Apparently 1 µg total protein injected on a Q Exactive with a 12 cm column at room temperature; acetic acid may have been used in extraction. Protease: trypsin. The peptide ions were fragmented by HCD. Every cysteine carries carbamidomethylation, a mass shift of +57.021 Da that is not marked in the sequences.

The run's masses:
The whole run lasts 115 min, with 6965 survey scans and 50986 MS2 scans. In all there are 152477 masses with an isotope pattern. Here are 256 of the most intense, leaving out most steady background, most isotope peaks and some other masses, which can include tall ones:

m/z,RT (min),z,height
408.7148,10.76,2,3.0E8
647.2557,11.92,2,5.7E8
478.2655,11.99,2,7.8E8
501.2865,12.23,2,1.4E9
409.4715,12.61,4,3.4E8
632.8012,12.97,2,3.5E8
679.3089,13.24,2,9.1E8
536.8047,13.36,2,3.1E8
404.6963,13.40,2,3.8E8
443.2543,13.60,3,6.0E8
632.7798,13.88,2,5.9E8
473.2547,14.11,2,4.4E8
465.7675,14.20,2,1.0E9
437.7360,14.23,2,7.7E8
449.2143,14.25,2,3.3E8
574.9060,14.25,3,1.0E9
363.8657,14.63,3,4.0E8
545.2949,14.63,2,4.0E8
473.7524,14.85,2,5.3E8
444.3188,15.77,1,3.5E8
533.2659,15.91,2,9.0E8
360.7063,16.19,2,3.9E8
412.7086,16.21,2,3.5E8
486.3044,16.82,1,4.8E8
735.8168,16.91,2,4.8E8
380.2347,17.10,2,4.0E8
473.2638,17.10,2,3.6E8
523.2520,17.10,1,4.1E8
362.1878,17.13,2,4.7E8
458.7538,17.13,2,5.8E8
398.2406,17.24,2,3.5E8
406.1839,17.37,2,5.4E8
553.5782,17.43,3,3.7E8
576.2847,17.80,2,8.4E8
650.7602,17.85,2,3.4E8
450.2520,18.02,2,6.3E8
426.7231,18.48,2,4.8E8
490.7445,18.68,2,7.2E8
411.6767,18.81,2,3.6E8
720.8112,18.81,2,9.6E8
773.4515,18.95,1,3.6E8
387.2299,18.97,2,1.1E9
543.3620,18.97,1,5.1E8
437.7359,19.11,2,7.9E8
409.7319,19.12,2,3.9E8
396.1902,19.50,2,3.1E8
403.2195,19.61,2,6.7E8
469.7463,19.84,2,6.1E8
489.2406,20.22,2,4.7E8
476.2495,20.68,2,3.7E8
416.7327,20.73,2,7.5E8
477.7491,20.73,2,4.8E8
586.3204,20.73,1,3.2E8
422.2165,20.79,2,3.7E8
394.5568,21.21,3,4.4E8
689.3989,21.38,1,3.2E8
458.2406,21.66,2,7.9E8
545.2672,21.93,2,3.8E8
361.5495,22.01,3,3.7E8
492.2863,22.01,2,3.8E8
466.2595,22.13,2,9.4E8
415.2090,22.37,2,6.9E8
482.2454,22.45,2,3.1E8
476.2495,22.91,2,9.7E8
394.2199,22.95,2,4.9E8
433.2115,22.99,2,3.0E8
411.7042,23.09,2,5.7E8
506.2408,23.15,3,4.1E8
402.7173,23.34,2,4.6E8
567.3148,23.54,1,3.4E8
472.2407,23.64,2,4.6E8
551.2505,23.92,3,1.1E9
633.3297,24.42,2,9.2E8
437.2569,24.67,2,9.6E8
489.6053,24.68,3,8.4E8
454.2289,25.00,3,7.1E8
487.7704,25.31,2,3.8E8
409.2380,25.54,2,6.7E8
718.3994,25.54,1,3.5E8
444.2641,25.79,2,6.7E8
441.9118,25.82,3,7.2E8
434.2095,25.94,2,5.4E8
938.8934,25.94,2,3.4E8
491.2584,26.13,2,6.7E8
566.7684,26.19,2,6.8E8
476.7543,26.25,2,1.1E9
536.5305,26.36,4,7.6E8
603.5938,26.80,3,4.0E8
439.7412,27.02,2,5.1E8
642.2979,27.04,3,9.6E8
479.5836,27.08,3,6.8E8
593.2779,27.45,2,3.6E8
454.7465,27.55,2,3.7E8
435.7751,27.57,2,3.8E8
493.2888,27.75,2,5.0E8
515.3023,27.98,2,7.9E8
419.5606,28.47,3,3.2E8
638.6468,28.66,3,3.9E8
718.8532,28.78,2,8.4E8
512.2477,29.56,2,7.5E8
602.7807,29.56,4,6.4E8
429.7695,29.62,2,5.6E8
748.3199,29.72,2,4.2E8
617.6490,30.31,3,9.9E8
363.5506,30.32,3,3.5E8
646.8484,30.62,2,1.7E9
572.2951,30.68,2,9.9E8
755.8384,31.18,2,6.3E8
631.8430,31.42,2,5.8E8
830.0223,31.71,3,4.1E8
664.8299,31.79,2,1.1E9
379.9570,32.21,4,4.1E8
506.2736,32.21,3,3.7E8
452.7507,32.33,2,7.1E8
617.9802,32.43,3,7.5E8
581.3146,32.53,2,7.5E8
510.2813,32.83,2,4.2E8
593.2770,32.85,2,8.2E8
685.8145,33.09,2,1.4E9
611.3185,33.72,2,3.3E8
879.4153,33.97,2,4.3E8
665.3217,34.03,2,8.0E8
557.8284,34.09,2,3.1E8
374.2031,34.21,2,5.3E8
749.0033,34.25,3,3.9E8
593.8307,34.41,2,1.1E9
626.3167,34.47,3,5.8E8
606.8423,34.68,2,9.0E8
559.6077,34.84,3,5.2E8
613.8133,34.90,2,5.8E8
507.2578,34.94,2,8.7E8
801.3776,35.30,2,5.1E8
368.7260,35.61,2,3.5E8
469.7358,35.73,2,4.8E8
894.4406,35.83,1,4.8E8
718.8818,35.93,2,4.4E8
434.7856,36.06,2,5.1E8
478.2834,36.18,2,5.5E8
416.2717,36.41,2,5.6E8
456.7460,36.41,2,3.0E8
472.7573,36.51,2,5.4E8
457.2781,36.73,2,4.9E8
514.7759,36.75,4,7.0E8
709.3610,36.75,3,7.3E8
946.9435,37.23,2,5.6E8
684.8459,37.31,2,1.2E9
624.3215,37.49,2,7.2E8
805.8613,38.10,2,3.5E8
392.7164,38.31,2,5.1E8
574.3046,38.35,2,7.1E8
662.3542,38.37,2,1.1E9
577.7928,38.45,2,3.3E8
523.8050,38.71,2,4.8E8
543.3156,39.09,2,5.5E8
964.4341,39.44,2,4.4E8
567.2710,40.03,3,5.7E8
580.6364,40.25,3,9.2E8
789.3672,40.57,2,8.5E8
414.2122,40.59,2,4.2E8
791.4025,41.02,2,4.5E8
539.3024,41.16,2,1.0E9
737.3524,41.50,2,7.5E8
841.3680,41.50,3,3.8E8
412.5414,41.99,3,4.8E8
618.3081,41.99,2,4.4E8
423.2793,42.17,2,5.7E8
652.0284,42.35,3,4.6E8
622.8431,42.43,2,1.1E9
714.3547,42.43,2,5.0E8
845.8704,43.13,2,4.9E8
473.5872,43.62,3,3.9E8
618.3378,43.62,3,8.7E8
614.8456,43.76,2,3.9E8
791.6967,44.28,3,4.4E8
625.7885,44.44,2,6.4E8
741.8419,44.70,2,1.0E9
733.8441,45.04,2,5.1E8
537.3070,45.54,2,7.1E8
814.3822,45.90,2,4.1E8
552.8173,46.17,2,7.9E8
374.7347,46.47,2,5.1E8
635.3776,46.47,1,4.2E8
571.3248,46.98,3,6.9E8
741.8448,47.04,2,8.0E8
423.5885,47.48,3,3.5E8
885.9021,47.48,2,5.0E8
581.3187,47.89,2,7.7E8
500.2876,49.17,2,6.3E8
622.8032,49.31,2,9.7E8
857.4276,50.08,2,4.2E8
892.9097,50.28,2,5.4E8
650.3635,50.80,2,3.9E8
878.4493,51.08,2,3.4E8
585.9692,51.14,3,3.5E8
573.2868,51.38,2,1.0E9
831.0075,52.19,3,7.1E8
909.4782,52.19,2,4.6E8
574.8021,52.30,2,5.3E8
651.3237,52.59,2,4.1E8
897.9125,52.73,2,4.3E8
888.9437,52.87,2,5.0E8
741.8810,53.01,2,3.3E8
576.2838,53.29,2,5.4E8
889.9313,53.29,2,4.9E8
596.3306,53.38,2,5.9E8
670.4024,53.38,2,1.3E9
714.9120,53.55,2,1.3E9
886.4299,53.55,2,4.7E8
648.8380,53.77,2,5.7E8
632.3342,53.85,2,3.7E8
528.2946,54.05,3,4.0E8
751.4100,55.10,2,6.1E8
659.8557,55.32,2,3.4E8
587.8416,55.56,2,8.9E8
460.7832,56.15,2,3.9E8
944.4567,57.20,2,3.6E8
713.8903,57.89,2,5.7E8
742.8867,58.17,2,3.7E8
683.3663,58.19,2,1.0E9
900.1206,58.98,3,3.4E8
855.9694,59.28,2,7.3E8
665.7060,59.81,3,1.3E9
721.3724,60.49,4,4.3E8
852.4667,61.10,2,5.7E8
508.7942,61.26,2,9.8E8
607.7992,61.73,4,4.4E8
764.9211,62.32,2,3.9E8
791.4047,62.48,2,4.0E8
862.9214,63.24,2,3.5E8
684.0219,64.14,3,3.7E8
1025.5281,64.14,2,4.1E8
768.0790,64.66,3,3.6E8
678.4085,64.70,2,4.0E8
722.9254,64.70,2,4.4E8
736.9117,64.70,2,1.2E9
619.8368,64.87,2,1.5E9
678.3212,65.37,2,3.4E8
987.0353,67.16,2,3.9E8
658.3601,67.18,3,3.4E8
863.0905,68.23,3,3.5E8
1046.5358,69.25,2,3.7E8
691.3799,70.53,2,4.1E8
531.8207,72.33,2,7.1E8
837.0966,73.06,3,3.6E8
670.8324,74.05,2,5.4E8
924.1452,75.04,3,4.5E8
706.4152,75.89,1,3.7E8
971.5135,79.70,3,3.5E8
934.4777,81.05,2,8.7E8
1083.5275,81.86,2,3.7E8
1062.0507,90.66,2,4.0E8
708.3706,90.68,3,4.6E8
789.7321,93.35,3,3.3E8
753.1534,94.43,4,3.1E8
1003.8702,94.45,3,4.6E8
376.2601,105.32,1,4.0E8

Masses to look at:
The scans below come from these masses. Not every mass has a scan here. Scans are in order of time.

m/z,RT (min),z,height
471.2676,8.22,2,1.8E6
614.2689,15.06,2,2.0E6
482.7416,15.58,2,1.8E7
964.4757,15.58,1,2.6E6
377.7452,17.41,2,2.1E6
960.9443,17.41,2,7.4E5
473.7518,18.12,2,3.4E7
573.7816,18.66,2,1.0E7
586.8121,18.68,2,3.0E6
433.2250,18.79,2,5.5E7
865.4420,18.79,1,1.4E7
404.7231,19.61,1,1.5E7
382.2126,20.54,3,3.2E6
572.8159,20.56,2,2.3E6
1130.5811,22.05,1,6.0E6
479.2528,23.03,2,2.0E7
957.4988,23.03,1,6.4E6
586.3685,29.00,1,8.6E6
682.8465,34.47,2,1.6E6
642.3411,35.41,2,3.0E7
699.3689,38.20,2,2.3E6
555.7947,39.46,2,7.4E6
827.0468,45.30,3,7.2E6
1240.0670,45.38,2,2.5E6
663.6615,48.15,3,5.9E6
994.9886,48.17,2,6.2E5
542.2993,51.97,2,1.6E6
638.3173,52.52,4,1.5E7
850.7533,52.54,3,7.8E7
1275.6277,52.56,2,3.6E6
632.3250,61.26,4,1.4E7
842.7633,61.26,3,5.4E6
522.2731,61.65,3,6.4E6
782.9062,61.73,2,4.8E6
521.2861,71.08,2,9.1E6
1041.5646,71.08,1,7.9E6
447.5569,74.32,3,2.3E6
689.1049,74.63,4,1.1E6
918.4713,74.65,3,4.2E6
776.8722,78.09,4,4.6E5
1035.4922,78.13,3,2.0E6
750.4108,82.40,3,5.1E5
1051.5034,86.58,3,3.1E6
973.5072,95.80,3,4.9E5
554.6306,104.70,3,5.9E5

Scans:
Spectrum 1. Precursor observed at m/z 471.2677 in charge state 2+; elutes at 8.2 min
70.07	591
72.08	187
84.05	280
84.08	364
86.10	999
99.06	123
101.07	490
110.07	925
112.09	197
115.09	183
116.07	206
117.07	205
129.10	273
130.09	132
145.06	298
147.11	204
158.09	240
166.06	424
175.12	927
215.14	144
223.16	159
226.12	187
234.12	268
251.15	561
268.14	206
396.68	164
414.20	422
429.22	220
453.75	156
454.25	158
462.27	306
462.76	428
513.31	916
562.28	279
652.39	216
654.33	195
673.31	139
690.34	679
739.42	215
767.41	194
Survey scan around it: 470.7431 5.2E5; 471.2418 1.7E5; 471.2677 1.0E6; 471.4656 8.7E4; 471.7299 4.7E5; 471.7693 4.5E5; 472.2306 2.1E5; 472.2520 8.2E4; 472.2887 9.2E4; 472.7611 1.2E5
Best candidate: GSQRPQLR
How sure: 65%
Alternative assignments: anything else - 35%
Interpreted peaks: 175.12 [y1], 513.31 [y4], 145.06 [b2], 429.22 [b4], 654.33 [b6], 767.41 [b7], 158.09 [y1-17], 652.39 [y5-17], 117.07 [a2], 739.42 [a7], 462.27 [prec-18(2+)], 226.12 [internal-PQ], 70.07 [P immonium], 84.05 [Q-17 immonium], 86.10 [L/I immonium], 101.07 [Q immonium], 112.09 [R-17 immonium]

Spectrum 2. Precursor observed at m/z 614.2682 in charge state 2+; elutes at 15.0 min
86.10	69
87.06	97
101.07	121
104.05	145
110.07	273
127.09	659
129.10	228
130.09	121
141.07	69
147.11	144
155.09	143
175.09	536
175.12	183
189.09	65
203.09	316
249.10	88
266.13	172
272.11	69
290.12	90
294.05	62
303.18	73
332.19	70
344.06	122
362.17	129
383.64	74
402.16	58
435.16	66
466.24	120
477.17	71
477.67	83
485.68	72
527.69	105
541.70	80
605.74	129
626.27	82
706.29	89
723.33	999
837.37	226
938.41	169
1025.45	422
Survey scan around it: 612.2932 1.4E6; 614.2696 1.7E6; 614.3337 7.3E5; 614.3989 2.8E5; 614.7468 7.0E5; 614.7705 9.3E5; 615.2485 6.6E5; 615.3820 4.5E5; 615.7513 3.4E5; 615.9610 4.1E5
Best candidate: AMSTNPCYQR
How sure: 99%
Interpreted peaks: 175.12 [y1], 303.18 [y2], 466.24 [y3], 626.27 [y4], 723.33 [y5], 362.17 [y5(2+)], 837.37 [y6], 938.41 [y7], 1025.45 [y8], 203.09 [b2], 290.12 [b3], 706.29 [y5-17], 272.11 [b3-18], 175.09 [a2], 189.09 [internal-ST], 87.06 [N immonium], 101.07 [Q immonium], 104.05 [M immonium]

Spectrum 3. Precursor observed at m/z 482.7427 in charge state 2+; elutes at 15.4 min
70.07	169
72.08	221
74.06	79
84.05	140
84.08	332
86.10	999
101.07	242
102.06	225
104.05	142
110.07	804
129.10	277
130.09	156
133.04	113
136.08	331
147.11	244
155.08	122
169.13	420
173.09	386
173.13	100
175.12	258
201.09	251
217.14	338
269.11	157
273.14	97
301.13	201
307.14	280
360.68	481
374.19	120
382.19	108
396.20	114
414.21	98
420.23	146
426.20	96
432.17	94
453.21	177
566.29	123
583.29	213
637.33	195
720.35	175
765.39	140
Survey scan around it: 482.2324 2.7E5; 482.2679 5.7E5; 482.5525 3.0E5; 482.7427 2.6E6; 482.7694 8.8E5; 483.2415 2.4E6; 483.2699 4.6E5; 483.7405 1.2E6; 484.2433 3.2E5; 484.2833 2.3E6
Best candidate: IMHYICK
How sure: 99%
Interpreted peaks: 147.11 [y1], 307.14 [y2], 420.23 [y3], 583.29 [y4], 720.35 [y5], 360.68 [y5(2+)], 426.20 [y6(2+)], 382.19 [b3], 129.10 [y1-18], 130.09 [y1-17], 217.14 [a2], 269.11 [internal-MH], 273.14 [internal-HY-28], 301.13 [internal-HY], 414.21 [internal-HYI], 432.17 [internal-MHY], 84.08 [K-17 immonium], 86.10 [L/I immonium], 104.05 [M immonium], 110.07 [H immonium], 133.04 [C(cam) immonium], 136.08 [Y immonium]

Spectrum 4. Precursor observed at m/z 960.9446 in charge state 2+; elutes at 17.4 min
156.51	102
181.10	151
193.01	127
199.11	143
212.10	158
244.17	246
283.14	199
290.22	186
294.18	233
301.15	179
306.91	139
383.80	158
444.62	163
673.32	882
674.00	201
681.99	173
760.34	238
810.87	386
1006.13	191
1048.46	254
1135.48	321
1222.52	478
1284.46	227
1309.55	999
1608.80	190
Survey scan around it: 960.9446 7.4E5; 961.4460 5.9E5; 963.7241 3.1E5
Best candidate: VSNPTLSSSNSSSPANDEK
How sure: 90%
Interpreted peaks: 673.32 [y6], 760.34 [y7], 1048.46 [y10], 1135.48 [y11], 1222.52 [y12], 1309.55 [y13], 810.87 [y16(2+)], 301.15 [b3], 283.14 [b3-18], 181.10 [internal-PT-18], 199.11 [internal-PT], 212.10 [internal-NP]

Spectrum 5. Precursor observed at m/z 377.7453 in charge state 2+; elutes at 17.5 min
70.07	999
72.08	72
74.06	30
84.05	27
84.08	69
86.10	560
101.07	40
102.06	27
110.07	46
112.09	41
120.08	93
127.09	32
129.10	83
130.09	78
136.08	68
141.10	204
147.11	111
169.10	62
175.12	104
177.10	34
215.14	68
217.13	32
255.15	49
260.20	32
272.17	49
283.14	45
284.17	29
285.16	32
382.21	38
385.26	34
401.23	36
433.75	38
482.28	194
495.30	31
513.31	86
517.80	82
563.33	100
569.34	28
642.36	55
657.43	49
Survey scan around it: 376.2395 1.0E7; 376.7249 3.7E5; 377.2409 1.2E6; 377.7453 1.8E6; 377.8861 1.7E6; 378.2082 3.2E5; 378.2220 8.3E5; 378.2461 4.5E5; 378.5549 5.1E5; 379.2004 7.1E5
Best candidate: PGQVLLK
How sure: 35%
Alternative assignments: PGQVILK - 35%; anything else - 30%
Interpreted peaks for the leading candidate: 147.11 [y1], 260.20 [y2], 657.43 [y6], 283.14 [b3], 382.21 [b4], 495.30 [b5], 129.10 [y1-18], 130.09 [y1-17], 127.09 [a2], 255.15 [a3], 285.16 [internal-GQV], 70.07 [P immonium], 72.08 [V immonium], 84.05 [Q-17 immonium], 84.08 [K-17 immonium], 86.10 [L/I immonium], 101.07 [Q immonium]

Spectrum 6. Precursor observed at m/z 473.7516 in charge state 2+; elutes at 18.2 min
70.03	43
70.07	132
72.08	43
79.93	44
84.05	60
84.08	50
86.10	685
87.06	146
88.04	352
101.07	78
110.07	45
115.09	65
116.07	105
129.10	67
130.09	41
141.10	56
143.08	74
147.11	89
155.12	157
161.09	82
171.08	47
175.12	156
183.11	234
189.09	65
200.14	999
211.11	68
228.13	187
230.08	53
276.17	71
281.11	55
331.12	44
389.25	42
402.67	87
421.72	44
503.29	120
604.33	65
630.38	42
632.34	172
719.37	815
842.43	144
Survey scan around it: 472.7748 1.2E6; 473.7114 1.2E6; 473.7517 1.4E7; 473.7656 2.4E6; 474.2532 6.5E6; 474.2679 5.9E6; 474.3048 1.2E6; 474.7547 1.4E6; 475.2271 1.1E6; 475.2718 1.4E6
Best candidate: NLSENITR
How sure: 99%
Interpreted peaks: 175.12 [y1], 276.17 [y2], 389.25 [y3], 503.29 [y4], 632.34 [y5], 719.37 [y6], 228.13 [b2], 211.11 [b2-17], 87.06 [a1], 200.14 [a2], 331.12 [internal-SEN], 84.05 [E-18 immonium], 86.10 [L/I immonium]

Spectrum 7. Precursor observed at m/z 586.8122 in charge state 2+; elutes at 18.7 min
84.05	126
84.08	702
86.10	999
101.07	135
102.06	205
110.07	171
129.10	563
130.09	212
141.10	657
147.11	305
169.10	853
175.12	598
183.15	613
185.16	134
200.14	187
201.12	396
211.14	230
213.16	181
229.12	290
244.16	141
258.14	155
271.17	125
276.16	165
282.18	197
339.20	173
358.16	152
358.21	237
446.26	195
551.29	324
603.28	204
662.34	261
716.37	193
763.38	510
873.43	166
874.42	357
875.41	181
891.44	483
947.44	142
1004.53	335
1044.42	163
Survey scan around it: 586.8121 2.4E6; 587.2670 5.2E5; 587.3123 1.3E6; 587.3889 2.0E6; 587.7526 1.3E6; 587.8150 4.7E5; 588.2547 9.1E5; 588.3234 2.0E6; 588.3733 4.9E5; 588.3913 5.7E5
Best candidate: APIQTSEGLEK
How sure: 99%
Interpreted peaks: 147.11 [y1], 276.16 [y2], 446.26 [y4], 662.34 [y6], 763.38 [y7], 891.44 [y8], 1004.53 [y9], 551.29 [y10(2+)], 169.10 [b2], 282.18 [b3], 129.10 [y1-18], 130.09 [y1-17], 258.14 [y2-18], 873.43 [y8-18], 874.42 [y8-17], 141.10 [a2], 183.15 [internal-PI-28], 211.14 [internal-PI], 339.20 [internal-PIQ], 84.05 [E-18 immonium], 84.08 [K-17 immonium], 86.10 [L/I immonium], 101.07 [Q immonium], 102.06 [E immonium]

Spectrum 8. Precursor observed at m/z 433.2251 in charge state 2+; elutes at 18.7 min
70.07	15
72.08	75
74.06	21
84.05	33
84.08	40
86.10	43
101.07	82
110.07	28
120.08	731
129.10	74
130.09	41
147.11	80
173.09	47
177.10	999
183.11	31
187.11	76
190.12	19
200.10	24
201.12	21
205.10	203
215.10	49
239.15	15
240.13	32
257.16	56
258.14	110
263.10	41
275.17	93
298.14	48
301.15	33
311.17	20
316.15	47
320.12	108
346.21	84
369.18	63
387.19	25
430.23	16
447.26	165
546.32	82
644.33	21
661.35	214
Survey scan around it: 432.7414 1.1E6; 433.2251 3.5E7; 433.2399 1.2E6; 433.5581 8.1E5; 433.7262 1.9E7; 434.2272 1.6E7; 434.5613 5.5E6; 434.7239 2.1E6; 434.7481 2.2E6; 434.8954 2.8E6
Best candidate: GFDVTAQK
How sure: 99%
Interpreted peaks: 147.11 [y1], 275.17 [y2], 346.21 [y3], 447.26 [y4], 546.32 [y5], 661.35 [y6], 205.10 [b2], 320.12 [b3], 129.10 [y1-18], 130.09 [y1-17], 257.16 [y2-18], 258.14 [y2-17], 430.23 [y4-17], 644.33 [y6-17], 177.10 [a2], 173.09 [internal-TA], 183.11 [internal-VT-18], 187.11 [internal-DV-28], 200.10 [internal-AQ], 201.12 [internal-VT], 215.10 [internal-DV], 263.10 [internal-FD], 298.14 [internal-DVT-18], 301.15 [internal-TAQ], 316.15 [internal-DVT], 387.19 [internal-DVTA], 72.08 [V immonium], 74.06 [T immonium], 84.05 [Q-17 immonium], 84.08 [K-17 immonium], 101.07 [Q immonium], 120.08 [F immonium]

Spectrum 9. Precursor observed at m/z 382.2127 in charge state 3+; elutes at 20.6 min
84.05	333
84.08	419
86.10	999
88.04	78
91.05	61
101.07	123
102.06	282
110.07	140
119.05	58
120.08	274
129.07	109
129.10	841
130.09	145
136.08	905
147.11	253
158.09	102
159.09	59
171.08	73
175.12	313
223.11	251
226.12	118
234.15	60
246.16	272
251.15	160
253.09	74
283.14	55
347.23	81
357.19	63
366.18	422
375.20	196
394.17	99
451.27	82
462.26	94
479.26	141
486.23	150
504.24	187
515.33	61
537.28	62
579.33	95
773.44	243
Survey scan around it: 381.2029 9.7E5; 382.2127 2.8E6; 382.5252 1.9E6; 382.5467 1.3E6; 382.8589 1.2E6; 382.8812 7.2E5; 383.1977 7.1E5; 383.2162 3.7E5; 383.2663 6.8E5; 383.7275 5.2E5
Best candidate: AGDKPTLDSLK
How sure: 99%
Interpreted peaks: 147.11 [y1], 347.23 [y3], 462.26 [y4], 773.44 [y7], 451.27 [y8(2+)], 129.07 [b2], 129.10 [y1-18], 130.09 [y1-17], 226.12 [b5-18(2+)], 101.07 [a2], 84.08 [K-17 immonium], 86.10 [L/I immonium], 88.04 [D immonium]

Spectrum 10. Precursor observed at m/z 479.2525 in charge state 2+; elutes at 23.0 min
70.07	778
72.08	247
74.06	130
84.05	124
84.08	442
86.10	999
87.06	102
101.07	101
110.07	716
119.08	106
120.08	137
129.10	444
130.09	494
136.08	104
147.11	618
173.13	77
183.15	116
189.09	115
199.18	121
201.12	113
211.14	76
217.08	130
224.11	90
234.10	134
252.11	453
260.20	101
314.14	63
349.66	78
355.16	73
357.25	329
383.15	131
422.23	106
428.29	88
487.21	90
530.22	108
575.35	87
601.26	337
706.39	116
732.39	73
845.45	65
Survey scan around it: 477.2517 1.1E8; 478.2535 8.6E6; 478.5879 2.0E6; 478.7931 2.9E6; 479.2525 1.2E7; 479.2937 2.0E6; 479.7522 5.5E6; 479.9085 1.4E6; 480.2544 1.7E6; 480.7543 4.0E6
Best candidate: GGHMFAPLK
How sure: 99%
Interpreted peaks: 147.11 [y1], 260.20 [y2], 357.25 [y3], 428.29 [y4], 575.35 [y5], 706.39 [y6], 422.23 [y7(2+)], 252.11 [b3], 383.15 [b4], 530.22 [b5], 601.26 [b6], 349.66 [b7(2+)], 129.10 [y1-18], 130.09 [y1-17], 234.10 [b3-18], 87.06 [a2], 224.11 [a3], 355.16 [a4], 183.15 [internal-PL-28], 211.14 [internal-PL], 487.21 [internal-HMFA], 70.07 [P immonium], 84.08 [K-17 immonium], 86.10 [L/I immonium], 110.07 [H immonium], 120.08 [F immonium]

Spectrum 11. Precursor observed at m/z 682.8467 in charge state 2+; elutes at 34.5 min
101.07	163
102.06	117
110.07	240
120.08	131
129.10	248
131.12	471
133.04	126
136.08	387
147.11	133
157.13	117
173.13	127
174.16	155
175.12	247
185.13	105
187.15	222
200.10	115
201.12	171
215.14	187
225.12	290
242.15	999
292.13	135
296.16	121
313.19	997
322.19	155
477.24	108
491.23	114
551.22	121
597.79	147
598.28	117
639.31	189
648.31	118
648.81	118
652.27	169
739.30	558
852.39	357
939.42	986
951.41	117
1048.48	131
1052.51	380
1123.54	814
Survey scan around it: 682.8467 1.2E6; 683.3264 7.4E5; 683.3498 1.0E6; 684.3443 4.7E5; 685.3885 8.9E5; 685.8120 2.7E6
Best candidate: LQALSLSTESCR
How sure: 99%
Interpreted peaks: 175.12 [y1], 551.22 [y4], 652.27 [y5], 739.30 [y6], 852.39 [y7], 939.42 [y8], 1052.51 [y9], 1123.54 [y10], 242.15 [b2], 313.19 [b3], 225.12 [b2-17], 296.16 [b3-17], 157.13 [internal-AL-28], 173.13 [internal-LS-28], 185.13 [internal-AL], 200.10 [internal-QA], 201.12 [internal-LS], 101.07 [Q immonium], 102.06 [E immonium], 133.04 [C(cam) immonium]

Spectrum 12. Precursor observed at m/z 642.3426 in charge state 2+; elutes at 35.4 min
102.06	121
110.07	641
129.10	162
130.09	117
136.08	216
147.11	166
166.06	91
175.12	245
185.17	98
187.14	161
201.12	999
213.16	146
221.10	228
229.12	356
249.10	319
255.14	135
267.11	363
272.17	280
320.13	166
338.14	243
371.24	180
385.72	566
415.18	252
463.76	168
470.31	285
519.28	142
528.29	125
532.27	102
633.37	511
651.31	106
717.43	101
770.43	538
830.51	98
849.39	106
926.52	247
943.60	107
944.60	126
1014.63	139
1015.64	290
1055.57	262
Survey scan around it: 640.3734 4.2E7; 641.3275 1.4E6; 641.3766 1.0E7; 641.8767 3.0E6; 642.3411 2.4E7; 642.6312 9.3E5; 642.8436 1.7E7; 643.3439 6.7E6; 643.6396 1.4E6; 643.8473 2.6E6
Best candidate: DIEGVHYVVPR
How sure: 99%
Interpreted peaks: 175.12 [y1], 272.17 [y2], 371.24 [y3], 470.31 [y4], 633.37 [y5], 770.43 [y6], 385.72 [y6(2+)], 926.52 [y8], 463.76 [y8(2+)], 1055.57 [y9], 528.29 [y9(2+)], 229.12 [b2], 415.18 [b4], 651.31 [b6], 255.14 [y2-17], 519.28 [y9-18(2+)], 201.12 [a2], 102.06 [E immonium], 110.07 [H immonium], 136.08 [Y immonium]

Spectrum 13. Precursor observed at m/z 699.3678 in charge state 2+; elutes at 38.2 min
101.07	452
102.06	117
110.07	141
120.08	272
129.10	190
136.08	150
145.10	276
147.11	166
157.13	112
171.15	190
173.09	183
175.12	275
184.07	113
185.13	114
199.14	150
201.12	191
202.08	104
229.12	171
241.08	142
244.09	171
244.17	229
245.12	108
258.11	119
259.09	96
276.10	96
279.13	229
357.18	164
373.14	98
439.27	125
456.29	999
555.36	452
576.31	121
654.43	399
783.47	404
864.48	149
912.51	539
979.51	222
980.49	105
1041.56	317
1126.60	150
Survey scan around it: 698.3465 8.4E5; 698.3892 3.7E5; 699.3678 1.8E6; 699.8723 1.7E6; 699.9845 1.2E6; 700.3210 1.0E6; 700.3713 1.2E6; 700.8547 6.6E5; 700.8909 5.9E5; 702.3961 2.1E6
Best candidate: LDQEEEVVPAIR
How sure: 99%
Interpreted peaks: 175.12 [y1], 456.29 [y4], 555.36 [y5], 654.43 [y6], 783.47 [y7], 912.51 [y8], 1041.56 [y9], 229.12 [b2], 357.18 [b3], 439.27 [y4-17], 576.31 [y10-18(2+)], 201.12 [a2], 157.13 [internal-AI-28], 171.15 [internal-VV-28], 185.13 [internal-AI], 199.14 [internal-VV], 241.08 [internal-EE-18], 244.09 [internal-DQ], 258.11 [internal-QE], 259.09 [internal-EE], 373.14 [internal-DQE], 101.07 [Q immonium], 102.06 [E immonium]

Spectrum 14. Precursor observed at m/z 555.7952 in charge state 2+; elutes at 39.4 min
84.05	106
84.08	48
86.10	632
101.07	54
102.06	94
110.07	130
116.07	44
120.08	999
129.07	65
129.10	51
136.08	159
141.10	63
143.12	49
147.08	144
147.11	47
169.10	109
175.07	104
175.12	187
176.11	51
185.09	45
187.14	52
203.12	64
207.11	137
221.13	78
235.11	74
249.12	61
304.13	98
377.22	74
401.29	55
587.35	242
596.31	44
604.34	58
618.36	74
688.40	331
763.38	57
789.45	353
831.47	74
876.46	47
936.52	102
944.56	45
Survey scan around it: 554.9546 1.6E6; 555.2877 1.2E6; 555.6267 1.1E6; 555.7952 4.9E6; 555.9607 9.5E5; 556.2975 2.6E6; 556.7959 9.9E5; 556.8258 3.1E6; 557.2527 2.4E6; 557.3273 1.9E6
Best candidate: SSFTTGELLR
How sure: 99%
Interpreted peaks: 175.12 [y1], 401.29 [y3], 587.35 [y5], 688.40 [y6], 789.45 [y7], 936.52 [y8], 175.07 [b2], 304.13 [b3-18], 147.08 [a2], 207.11 [internal-SF-28], 221.13 [internal-FT-28], 235.11 [internal-SF], 249.12 [internal-FT], 84.05 [E-18 immonium], 86.10 [L/I immonium], 102.06 [E immonium], 120.08 [F immonium]

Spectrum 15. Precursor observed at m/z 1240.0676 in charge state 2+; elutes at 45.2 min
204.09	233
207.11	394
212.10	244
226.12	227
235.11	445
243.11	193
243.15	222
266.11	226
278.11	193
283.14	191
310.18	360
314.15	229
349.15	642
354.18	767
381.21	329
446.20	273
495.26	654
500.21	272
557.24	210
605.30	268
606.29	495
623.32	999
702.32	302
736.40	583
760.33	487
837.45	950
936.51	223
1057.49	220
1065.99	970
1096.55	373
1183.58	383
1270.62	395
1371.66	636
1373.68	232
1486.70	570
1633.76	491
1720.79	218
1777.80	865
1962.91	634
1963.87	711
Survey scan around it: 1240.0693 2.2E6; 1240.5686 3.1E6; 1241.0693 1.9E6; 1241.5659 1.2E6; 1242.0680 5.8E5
Best candidate: AYNPAGQGSFDTSSCVTIQNAYK
How sure: 99%
Interpreted peaks: 310.18 [y2], 381.21 [y3], 495.26 [y4], 623.32 [y5], 736.40 [y6], 837.45 [y7], 936.51 [y8], 1096.55 [y9], 1183.58 [y10], 1270.62 [y11], 1371.66 [y12], 1486.70 [y13], 1633.76 [y14], 1720.79 [y15], 1777.80 [y16], 1962.91 [y18], 1065.99 [y20(2+)], 235.11 [b2], 349.15 [b3], 446.20 [b4], 702.32 [b7], 606.29 [y5-17], 1057.49 [y20-17(2+)], 500.21 [b5-17], 557.24 [b6-17], 207.11 [a2], 212.10 [internal-NP], 226.12 [internal-PAG], 243.11 [internal-QN], 278.11 [internal-YN], 283.14 [internal-NPA], 314.15 [internal-QNA], 354.18 [internal-PAGQ]

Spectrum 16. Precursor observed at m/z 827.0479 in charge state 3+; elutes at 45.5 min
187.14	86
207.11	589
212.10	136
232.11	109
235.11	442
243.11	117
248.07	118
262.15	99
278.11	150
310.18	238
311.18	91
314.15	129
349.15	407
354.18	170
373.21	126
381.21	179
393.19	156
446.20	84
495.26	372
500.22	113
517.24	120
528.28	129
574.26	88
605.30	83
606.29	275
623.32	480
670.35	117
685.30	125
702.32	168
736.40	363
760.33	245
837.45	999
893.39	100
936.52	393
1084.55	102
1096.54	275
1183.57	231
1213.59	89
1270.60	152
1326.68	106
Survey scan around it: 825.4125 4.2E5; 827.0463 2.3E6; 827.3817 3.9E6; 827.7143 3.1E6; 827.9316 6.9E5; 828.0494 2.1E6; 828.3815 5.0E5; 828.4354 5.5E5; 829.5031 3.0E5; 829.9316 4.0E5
Same neutral mass as scan 15, in a different charge state and at about the same time. The peaks in common include scan 15's y4, y5, y6, y7, y8, y9, y10 and y11.
Best candidate: AYNPAGQGSFDTSSCVTIQNAYK
How sure: 99%
Interpreted peaks: 310.18 [y2], 381.21 [y3], 495.26 [y4], 623.32 [y5], 736.40 [y6], 837.45 [y7], 936.52 [y8], 1096.54 [y9], 1183.57 [y10], 1270.60 [y11], 235.11 [b2], 349.15 [b3], 446.20 [b4], 517.24 [b5], 574.26 [b6], 702.32 [b7], 606.29 [y5-17], 500.22 [b5-17], 685.30 [b7-17], 207.11 [a2], 212.10 [internal-NP], 243.11 [internal-QN], 248.07 [internal-SC], 278.11 [internal-YN], 314.15 [internal-QNA], 354.18 [internal-PAGQ]

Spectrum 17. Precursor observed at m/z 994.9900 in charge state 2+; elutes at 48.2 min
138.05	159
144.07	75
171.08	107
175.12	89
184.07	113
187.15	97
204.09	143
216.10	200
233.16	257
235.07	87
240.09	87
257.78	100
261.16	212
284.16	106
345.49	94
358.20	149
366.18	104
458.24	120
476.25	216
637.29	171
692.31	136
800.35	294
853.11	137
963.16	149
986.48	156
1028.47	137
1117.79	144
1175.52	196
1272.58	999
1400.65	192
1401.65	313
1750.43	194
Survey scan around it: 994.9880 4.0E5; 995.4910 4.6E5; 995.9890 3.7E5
Best candidate: FLSQIQPFHCEQELGR
How sure: 90%
Interpreted peaks: 175.12 [y1], 1028.47 [y8], 1175.52 [y9], 1272.58 [y10], 1400.65 [y11], 261.16 [b2], 476.25 [b4], 692.31 [y11-17(2+)], 458.24 [b4-18], 233.16 [a2], 986.48 [prec-17(2+)], 216.10 [internal-SQ], 1401.65 [y11 13C]

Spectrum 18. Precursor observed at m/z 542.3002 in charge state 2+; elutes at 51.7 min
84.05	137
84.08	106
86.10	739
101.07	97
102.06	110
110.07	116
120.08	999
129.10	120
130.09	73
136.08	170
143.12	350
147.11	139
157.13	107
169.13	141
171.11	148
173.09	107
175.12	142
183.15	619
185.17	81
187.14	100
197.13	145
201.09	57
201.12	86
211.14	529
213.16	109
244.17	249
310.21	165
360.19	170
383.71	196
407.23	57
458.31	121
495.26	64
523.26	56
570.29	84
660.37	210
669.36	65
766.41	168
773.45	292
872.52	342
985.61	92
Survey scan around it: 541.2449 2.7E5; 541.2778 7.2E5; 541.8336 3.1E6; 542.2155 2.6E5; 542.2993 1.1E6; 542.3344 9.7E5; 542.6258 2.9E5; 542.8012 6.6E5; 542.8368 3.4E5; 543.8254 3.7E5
Best candidate: GIFPVYYPK
How sure: 99%
Interpreted peaks: 147.11 [y1], 244.17 [y2], 407.23 [y3], 570.29 [y4], 669.36 [y5], 766.41 [y6], 383.71 [y6(2+)], 171.11 [b2], 129.10 [y1-18], 130.09 [y1-17], 143.12 [a2], 169.13 [internal-PV-28], 197.13 [internal-PV], 360.19 [internal-PVY], 523.26 [internal-PVYY], 84.08 [K-17 immonium], 86.10 [L/I immonium], 120.08 [F immonium], 136.08 [Y immonium]

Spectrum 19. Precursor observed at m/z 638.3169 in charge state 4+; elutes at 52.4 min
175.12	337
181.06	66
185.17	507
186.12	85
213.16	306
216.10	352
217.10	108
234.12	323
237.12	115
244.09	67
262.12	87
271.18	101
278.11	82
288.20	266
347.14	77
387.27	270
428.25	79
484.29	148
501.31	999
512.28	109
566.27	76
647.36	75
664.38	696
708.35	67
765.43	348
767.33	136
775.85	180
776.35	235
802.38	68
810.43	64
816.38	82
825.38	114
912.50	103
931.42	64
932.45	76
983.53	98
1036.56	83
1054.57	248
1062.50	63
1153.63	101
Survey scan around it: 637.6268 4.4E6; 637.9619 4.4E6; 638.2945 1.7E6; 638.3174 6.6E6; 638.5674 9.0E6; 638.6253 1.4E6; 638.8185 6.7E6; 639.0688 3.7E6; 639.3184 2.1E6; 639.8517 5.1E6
Best candidate: IVSQMENESNQHVAAFTYNVLR
How sure: 99%
Interpreted peaks: 175.12 [y1], 288.20 [y2], 387.27 [y3], 501.31 [y4], 664.38 [y5], 765.43 [y6], 912.50 [y7], 983.53 [y8], 1054.57 [y9], 1153.63 [y10], 213.16 [b2], 428.25 [b4], 802.38 [b7], 931.42 [b8], 271.18 [y2-17], 484.29 [y4-17], 647.36 [y5-17], 1036.56 [y9-18], 775.85 [b14-17(2+)], 185.17 [a2], 216.10 [internal-SQ], 244.09 [internal-EN], 278.11 [internal-YN], 347.14 [internal-SQM], 776.35 [b14-17(2+) 13C]

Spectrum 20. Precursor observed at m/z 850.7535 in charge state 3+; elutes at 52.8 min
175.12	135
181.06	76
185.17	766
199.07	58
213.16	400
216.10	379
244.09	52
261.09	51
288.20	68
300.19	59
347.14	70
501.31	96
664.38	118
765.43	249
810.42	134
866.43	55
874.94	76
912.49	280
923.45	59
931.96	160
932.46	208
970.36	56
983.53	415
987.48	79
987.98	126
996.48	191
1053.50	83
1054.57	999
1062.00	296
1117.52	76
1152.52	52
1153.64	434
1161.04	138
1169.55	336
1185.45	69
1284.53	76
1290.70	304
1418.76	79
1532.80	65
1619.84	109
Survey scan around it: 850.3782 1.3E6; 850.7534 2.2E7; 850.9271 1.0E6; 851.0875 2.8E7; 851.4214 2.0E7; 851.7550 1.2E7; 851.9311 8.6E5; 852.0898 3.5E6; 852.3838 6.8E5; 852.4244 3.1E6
The same neutral mass as scan 19, at another charge and at about the same time. Shared peaks include scan 19's y2, y4, y5, y6, y7, y8, y9 and y10.
Best candidate: IVSQMENESNQHVAAFTYNVLR
How sure: 99%
Interpreted peaks: 175.12 [y1], 288.20 [y2], 501.31 [y4], 664.38 [y5], 765.43 [y6], 912.49 [y7], 983.53 [y8], 1054.57 [y9], 1153.64 [y10], 1290.70 [y11], 1418.76 [y12], 1532.80 [y13], 1619.84 [y14], 810.42 [y14(2+)], 874.94 [y15(2+)], 931.96 [y16(2+)], 996.48 [y17(2+)], 1062.00 [y18(2+)], 1169.55 [y20(2+)], 213.16 [b2], 300.19 [b3], 866.43 [y15-17(2+)], 923.45 [y16-17(2+)], 987.48 [y17-18(2+)], 987.98 [y17-17(2+)], 1053.50 [y18-17(2+)], 1117.52 [y19-17(2+)], 1161.04 [y20-17(2+)], 185.17 [a2], 216.10 [internal-SQ], 244.09 [internal-EN], 261.09 [internal-ME], 347.14 [internal-SQM], 932.46 [y16(2+) 13C]

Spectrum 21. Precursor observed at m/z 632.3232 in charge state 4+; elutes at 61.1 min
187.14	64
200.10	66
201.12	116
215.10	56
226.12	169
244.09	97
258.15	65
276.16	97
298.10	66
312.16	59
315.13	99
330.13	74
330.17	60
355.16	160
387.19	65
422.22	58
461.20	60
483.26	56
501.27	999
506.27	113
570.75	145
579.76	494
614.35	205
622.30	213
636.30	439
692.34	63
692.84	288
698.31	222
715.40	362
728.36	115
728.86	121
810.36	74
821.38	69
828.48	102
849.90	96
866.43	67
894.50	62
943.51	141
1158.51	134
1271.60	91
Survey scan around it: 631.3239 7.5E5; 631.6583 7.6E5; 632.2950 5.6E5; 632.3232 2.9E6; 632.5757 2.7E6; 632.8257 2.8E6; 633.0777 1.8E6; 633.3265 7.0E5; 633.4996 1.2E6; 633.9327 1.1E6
Best candidate: KTDSEHPFSEILAQDLTLPQEK
How sure: 99%
Interpreted peaks: 276.16 [y2], 501.27 [y4], 614.35 [y5], 715.40 [y6], 828.48 [y7], 943.51 [y8], 698.31 [b6], 1158.51 [b10], 579.76 [b10(2+)], 1271.60 [b11], 636.30 [b11(2+)], 692.84 [b12(2+)], 728.36 [b13(2+)], 849.90 [b15(2+)], 258.15 [y2-18], 387.19 [y3-17], 483.26 [y4-18], 570.75 [b10-18(2+)], 200.10 [internal-AQ], 226.12 [internal-PQ], 244.09 [internal-QD], 312.16 [internal-SEI-18], 315.13 [internal-AQD], 330.17 [internal-SEI], 355.16 [internal-PQE], 461.20 [internal-PFSE], 728.86 [b13(2+) 13C]

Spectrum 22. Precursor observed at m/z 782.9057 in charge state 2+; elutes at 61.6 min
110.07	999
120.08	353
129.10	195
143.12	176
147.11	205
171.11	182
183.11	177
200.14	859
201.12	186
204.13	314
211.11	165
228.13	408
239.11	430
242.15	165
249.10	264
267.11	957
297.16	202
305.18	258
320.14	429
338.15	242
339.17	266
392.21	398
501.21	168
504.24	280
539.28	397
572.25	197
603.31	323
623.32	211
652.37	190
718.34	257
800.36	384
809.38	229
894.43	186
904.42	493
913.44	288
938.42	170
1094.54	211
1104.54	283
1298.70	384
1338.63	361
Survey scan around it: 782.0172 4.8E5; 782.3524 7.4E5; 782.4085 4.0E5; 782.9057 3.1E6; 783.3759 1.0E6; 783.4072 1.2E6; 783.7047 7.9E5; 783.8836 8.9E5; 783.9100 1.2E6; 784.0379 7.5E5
Best candidate: HEAYAIDILFSTGK
How sure: 99%
Interpreted peaks: 147.11 [y1], 204.13 [y2], 305.18 [y3], 392.21 [y4], 539.28 [y5], 652.37 [y6], 1298.70 [y12], 267.11 [b2], 338.15 [b3], 501.21 [b4], 572.25 [b5], 800.36 [b7], 913.44 [b8], 129.10 [y1-18], 249.10 [b2-18], 320.14 [b3-18], 239.11 [a2], 110.07 [H immonium], 120.08 [F immonium]

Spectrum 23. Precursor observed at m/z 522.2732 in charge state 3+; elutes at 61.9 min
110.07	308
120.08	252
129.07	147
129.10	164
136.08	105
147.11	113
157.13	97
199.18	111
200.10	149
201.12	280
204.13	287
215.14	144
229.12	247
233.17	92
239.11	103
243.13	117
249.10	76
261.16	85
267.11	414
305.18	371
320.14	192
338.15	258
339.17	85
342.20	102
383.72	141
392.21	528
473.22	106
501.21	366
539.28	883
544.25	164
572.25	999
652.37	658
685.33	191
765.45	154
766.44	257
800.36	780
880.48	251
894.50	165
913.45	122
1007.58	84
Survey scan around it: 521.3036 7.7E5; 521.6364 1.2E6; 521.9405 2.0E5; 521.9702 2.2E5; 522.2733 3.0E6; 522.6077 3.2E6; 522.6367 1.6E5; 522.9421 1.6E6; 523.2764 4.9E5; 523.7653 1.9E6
The same neutral mass as scan 22, in a different charge state and at about the same time. Recurring here: scan 22's b7, b8, y1, y2, y3, y4, y5 and y6.
Best candidate: HEAYAIDILFSTGK
How sure: 99%
Interpreted peaks: 147.11 [y1], 204.13 [y2], 305.18 [y3], 392.21 [y4], 539.28 [y5], 652.37 [y6], 765.45 [y7], 880.48 [y8], 267.11 [b2], 338.15 [b3], 501.21 [b4], 572.25 [b5], 685.33 [b6], 800.36 [b7], 913.45 [b8], 129.10 [y1-18], 249.10 [b2-18], 320.14 [b3-18], 239.11 [a2], 473.22 [a4], 544.25 [a5], 201.12 [internal-ID-28], 229.12 [internal-ID], 233.17 [internal-LF-28], 261.16 [internal-LF], 342.20 [internal-IDI], 110.07 [H immonium], 120.08 [F immonium], 136.08 [Y immonium]

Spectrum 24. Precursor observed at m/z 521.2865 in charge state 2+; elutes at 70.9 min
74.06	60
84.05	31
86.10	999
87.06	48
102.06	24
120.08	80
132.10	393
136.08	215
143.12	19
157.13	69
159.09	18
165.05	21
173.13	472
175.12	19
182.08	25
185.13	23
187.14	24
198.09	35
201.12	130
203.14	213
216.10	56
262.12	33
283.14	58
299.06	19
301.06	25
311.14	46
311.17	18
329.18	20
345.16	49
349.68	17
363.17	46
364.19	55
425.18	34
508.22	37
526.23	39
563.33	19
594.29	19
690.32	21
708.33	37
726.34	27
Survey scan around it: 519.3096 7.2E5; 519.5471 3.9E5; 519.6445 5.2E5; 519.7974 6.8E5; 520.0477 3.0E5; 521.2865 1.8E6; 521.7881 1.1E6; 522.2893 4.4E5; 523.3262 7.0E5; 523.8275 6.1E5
Best candidate: SIYFNTLAL
How sure: 98%
Interpreted peaks: 132.10 [y1], 203.14 [y2], 201.12 [b2], 364.19 [b3], 726.34 [b6], 185.13 [y2-18], 708.33 [b6-18], 173.13 [a2], 198.09 [internal-NT-18], 216.10 [internal-NT], 262.12 [internal-FN], 283.14 [internal-YF-28], 311.14 [internal-YF], 311.17 [internal-NTL-18], 329.18 [internal-NTL], 345.16 [internal-FNT-18], 363.17 [internal-FNT], 425.18 [internal-YFN], 526.23 [internal-YFNT], 74.06 [T immonium], 86.10 [L/I immonium], 87.06 [N immonium], 120.08 [F immonium], 136.08 [Y immonium]

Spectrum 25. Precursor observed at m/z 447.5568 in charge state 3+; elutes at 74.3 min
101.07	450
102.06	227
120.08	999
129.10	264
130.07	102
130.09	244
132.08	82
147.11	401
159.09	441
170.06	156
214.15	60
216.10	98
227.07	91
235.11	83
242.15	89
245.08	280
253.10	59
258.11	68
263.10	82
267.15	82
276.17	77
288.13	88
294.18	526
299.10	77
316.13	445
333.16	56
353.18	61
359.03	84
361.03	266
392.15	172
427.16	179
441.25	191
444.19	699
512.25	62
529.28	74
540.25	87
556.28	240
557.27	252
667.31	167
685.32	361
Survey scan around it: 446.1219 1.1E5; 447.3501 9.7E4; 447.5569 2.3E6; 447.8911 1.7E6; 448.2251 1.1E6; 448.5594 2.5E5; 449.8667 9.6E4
Best candidate: WEQLVEDFFK
How sure: 99%
Interpreted peaks: 147.11 [y1], 294.18 [y2], 441.25 [y3], 556.28 [y4], 685.32 [y5], 316.13 [b2], 444.19 [b3], 557.27 [b4], 129.10 [y1-18], 130.09 [y1-17], 276.17 [y2-18], 667.31 [y5-18], 427.16 [b3-17], 540.25 [b4-17], 288.13 [a2], 529.28 [a4], 214.15 [internal-QL-28], 227.07 [internal-ED-18], 235.11 [internal-DF-28], 242.15 [internal-QL], 245.08 [internal-ED], 258.11 [internal-EQ], 263.10 [internal-DF], 392.15 [internal-EDF], 101.07 [Q immonium], 102.06 [E immonium], 120.08 [F immonium], 159.09 [W immonium]

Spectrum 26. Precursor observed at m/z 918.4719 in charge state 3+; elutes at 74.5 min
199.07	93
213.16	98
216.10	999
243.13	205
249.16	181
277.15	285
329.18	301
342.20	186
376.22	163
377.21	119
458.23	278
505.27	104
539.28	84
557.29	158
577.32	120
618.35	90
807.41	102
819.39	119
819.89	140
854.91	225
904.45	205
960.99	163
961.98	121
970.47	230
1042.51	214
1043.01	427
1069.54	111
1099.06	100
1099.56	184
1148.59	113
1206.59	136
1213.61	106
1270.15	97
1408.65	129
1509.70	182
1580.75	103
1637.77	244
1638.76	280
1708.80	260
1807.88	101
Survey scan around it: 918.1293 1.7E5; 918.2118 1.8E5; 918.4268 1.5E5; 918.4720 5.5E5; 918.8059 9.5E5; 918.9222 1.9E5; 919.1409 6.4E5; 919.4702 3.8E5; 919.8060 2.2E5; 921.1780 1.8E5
Best candidate: SQIEVLYLVAGATSDHVYTESLTEK
How sure: 99%
Interpreted peaks: 377.21 [y3], 577.32 [y5], 807.41 [y7], 970.47 [y8], 1069.54 [y9], 1206.59 [y10], 1408.65 [y12], 1509.70 [y13], 1580.75 [y14], 1637.77 [y15], 819.39 [y15(2+)], 1708.80 [y16], 854.91 [y16(2+)], 1807.88 [y17], 904.45 [y17(2+)], 960.99 [y18(2+)], 1042.51 [y19(2+)], 1099.06 [y20(2+)], 1148.59 [y21(2+)], 216.10 [b2], 329.18 [b3], 458.23 [b4], 557.29 [b5], 199.07 [b2-17], 539.28 [b5-18], 213.16 [internal-VL], 243.13 [internal-IE], 249.16 [internal-LY-28], 277.15 [internal-LY], 342.20 [internal-IEV], 376.22 [internal-VLY], 505.27 [internal-EVLY], 819.89 [y15(2+) 13C], 1043.01 [y19(2+) 13C], 1099.56 [y20(2+) 13C]

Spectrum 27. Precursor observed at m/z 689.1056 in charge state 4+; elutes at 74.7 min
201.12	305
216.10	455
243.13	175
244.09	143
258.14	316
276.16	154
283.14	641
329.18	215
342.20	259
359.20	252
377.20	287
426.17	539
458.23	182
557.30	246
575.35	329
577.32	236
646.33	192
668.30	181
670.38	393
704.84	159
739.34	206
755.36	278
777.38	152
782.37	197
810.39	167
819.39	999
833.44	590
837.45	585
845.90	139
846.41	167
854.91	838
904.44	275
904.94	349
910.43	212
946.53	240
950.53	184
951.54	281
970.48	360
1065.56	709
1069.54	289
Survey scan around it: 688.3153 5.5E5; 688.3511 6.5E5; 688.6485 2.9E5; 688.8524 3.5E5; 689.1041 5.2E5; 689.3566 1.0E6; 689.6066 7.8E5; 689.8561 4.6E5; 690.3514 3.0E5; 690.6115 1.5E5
The same neutral mass as scan 26, in a different charge state and at about the same time. The peaks in common include scan 26's b5, y3, y5, y8, y9, y15(2+), y16(2+) and y17(2+).
Best candidate: SQIEVLYLVAGATSDHVYTESLTEK
How sure: 99%
Interpreted peaks: 276.16 [y2], 377.20 [y3], 577.32 [y5], 970.48 [y8], 1069.54 [y9], 704.84 [y12(2+)], 755.36 [y13(2+)], 819.39 [y15(2+)], 854.91 [y16(2+)], 904.44 [y17(2+)], 216.10 [b2], 329.18 [b3], 458.23 [b4], 557.30 [b5], 670.38 [b6], 833.44 [b7], 946.53 [b8], 258.14 [y2-18], 782.37 [y14-17(2+)], 810.39 [y15-18(2+)], 845.90 [y16-18(2+)], 201.12 [internal-SL], 243.13 [internal-IE], 342.20 [internal-IEV], 904.94 [y17(2+) 13C]

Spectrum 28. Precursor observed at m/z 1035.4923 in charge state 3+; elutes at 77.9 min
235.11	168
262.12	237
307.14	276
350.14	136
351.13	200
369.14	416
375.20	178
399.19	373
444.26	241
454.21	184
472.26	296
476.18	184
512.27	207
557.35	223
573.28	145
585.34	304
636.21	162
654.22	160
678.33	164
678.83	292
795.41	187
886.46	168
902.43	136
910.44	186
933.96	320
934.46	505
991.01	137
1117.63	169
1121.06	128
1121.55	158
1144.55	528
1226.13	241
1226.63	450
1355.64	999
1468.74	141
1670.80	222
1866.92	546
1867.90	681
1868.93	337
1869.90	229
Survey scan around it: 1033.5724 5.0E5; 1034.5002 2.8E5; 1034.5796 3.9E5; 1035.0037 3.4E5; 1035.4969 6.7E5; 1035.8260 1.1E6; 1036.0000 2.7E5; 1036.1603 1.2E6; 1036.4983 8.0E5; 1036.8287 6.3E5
Best candidate: SFDGSCPIGGFLPVSDIPNPHDVELFCK
How sure: 90%
Interpreted peaks: 307.14 [y2], 454.21 [y3], 795.41 [y6], 910.44 [y7], 1144.55 [y9], 1355.64 [y11], 678.33 [y11(2+)], 1468.74 [y12], 1670.80 [y14], 1866.92 [y16], 933.96 [y16(2+)], 1121.06 [y20(2+)], 1226.13 [y22(2+)], 235.11 [b2], 350.14 [b3], 654.22 [b6], 476.18 [b5-18], 636.21 [b6-18], 262.12 [internal-GGF], 375.20 [internal-IGGF], 399.19 [internal-PVSD], 472.26 [internal-PIGGF], 512.27 [internal-PVSDI], 585.34 [internal-PIGGFL], 934.46 [y16(2+) 13C], 1226.63 [y22(2+) 13C]

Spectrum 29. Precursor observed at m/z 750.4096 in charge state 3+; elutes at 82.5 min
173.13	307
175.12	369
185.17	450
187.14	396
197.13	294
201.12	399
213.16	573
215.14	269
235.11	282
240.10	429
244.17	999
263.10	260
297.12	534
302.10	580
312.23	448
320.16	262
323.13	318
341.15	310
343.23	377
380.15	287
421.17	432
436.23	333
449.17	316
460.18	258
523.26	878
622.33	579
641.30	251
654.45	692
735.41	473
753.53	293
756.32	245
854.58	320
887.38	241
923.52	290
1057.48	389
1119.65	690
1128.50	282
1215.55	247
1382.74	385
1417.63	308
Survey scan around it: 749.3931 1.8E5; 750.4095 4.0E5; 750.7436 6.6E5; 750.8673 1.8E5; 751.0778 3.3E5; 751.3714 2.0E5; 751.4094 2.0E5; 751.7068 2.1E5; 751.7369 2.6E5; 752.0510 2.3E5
Best candidate: ADDFVLNSEYLQTVIVVVPK
How sure: 90%
Interpreted peaks: 244.17 [y2], 343.23 [y3], 654.45 [y6], 753.53 [y7], 854.58 [y8], 302.10 [b3], 449.17 [b4], 421.17 [a4], 312.23 [internal-VIV], 380.15 [internal-SEY]
Probably mixed in: QFGYLILTTSAGIMDHEEAR (3+, m/z 751.37): 175.12 [y1], 641.30 [y5], 1057.48 [y9], 1215.55 [y11], 1417.63 [y13]

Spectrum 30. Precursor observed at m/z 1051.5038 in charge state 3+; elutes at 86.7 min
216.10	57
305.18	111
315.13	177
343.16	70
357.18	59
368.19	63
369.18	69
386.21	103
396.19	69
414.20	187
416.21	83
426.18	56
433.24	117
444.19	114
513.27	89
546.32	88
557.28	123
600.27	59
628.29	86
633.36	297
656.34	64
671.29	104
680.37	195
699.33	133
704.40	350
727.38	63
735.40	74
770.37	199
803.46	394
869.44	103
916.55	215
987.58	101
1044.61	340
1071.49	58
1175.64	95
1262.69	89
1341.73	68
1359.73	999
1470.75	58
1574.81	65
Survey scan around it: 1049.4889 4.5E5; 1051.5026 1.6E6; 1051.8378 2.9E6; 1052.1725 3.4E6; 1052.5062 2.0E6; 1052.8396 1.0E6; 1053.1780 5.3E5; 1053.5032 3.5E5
Best candidate: AGADVVDAAVDSMSGMTSQPSMGAIVASLQGTK
How sure: 99%
Interpreted peaks: 305.18 [y3], 433.24 [y4], 546.32 [y5], 633.36 [y6], 704.40 [y7], 803.46 [y8], 916.55 [y9], 987.58 [y10], 1044.61 [y11], 1175.64 [y12], 1262.69 [y13], 1359.73 [y14], 680.37 [y14(2+)], 1574.81 [y16], 315.13 [b4], 414.20 [b5], 513.27 [b6], 628.29 [b7], 699.33 [b8], 770.37 [b9], 869.44 [b10], 1071.49 [b12], 416.21 [y4-17], 1341.73 [y14-18], 1470.75 [y15-17], 735.40 [y15-18(2+)], 396.19 [b5-18], 386.21 [a5], 216.10 [internal-SQ], 343.16 [internal-GADV], 357.18 [internal-VDAA], 444.19 [internal-QPSM], 557.28 [internal-PSMGAI]

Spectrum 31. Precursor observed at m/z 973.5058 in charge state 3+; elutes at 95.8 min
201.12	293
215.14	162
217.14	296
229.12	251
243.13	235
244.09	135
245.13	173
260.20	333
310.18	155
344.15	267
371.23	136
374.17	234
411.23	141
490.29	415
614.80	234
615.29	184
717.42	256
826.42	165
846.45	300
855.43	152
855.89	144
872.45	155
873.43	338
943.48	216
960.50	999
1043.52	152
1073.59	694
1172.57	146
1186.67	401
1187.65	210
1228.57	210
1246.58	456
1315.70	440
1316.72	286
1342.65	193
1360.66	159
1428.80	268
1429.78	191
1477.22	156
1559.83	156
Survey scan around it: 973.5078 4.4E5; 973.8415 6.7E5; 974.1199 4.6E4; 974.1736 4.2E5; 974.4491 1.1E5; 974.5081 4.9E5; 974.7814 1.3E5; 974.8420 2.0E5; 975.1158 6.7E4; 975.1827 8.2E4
Best candidate: EVVTNSEISETGIMIEILNENLTEIK
How sure: 99%
Interpreted peaks: 260.20 [y2], 490.29 [y4], 717.42 [y6], 846.45 [y7], 960.50 [y8], 1073.59 [y9], 1186.67 [y10], 1315.70 [y11], 1428.80 [y12], 1559.83 [y13], 229.12 [b2], 872.45 [b8], 1246.58 [b12], 371.23 [y3-18], 943.48 [y8-17], 310.18 [b3-18], 411.23 [b4-18], 1228.57 [b12-18], 1342.65 [b13-17], 201.12 [a2], 215.14 [internal-LT], 217.14 [internal-IM-28], 243.13 [internal-EI], 244.09 [internal-NE], 245.13 [internal-IM], 374.17 [internal-MIE]

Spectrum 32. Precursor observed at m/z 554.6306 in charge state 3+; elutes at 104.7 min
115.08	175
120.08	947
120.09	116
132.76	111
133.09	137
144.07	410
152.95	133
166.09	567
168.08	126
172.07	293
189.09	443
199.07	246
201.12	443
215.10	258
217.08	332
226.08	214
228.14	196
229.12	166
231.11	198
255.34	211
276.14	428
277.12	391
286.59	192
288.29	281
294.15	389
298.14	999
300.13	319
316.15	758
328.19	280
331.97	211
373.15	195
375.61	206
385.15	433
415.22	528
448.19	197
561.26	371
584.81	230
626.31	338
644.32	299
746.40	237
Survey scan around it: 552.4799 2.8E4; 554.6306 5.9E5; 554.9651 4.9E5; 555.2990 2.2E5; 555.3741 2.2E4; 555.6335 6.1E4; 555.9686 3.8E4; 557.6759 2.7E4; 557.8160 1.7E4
Best candidate: DTVVQTLVDLLGNQF
How sure: 90%
Interpreted peaks: 166.09 [y1], 294.15 [y2], 217.08 [b2], 316.15 [b3], 415.22 [b4], 644.32 [b6], 276.14 [y2-18], 277.12 [y2-17], 561.26 [y5-17], 199.07 [b2-18], 298.14 [b3-18], 626.31 [b6-18], 189.09 [a2], 172.07 [internal-GN], 201.12 [internal-TV], 215.10 [internal-VD], 228.14 [internal-VQ], 229.12 [internal-DL], 300.13 [internal-GNQ], 328.19 [internal-LVD], 120.08 [F immonium]

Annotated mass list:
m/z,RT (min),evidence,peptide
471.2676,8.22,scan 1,GSQRPQLR (uncertain)
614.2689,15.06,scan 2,AMSTNPCYQR
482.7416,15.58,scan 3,IMHYICK
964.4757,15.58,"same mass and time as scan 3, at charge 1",IMHYICK
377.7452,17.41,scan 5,PGQVLLK (only a guess)
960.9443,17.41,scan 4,VSNPTLSSSNSSSPANDEK
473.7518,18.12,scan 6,NLSENITR
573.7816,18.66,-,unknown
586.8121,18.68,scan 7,APIQTSEGLEK
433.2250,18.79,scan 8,GFDVTAQK
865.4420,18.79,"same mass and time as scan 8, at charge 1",GFDVTAQK
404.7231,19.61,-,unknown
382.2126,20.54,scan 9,AGDKPTLDSLK
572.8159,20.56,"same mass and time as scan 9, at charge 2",AGDKPTLDSLK
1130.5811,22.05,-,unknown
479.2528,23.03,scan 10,GGHMFAPLK
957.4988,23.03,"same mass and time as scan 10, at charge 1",GGHMFAPLK
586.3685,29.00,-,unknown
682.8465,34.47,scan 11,LQALSLSTESCR
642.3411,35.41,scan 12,DIEGVHYVVPR
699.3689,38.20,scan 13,LDQEEEVVPAIR
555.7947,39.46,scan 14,SSFTTGELLR
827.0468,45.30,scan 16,AYNPAGQGSFDTSSCVTIQNAYK
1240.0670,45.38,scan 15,AYNPAGQGSFDTSSCVTIQNAYK
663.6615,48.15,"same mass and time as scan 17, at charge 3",FLSQIQPFHCEQELGR
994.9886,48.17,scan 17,FLSQIQPFHCEQELGR
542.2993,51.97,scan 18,GIFPVYYPK
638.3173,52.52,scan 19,IVSQMENESNQHVAAFTYNVLR
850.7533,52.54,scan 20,IVSQMENESNQHVAAFTYNVLR
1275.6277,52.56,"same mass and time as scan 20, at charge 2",IVSQMENESNQHVAAFTYNVLR
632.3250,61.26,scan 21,KTDSEHPFSEILAQDLTLPQEK
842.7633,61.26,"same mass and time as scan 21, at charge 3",KTDSEHPFSEILAQDLTLPQEK
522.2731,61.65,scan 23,HEAYAIDILFSTGK
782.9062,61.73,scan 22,HEAYAIDILFSTGK
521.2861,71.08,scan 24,SIYFNTLAL
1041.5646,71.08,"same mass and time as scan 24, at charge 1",SIYFNTLAL
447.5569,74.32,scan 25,WEQLVEDFFK
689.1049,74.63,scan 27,SQIEVLYLVAGATSDHVYTESLTEK
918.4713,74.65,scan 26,SQIEVLYLVAGATSDHVYTESLTEK
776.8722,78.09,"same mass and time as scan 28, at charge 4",SFDGSCPIGGFLPVSDIPNPHDVELFCK
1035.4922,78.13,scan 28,SFDGSCPIGGFLPVSDIPNPHDVELFCK
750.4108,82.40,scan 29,ADDFVLNSEYLQTVIVVVPK
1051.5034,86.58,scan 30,AGADVVDAAVDSMSGMTSQPSMGAIVASLQGTK
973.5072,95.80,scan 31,EVVTNSEISETGIMIEILNENLTEIK
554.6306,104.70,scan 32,DTVVQTLVDLLGNQF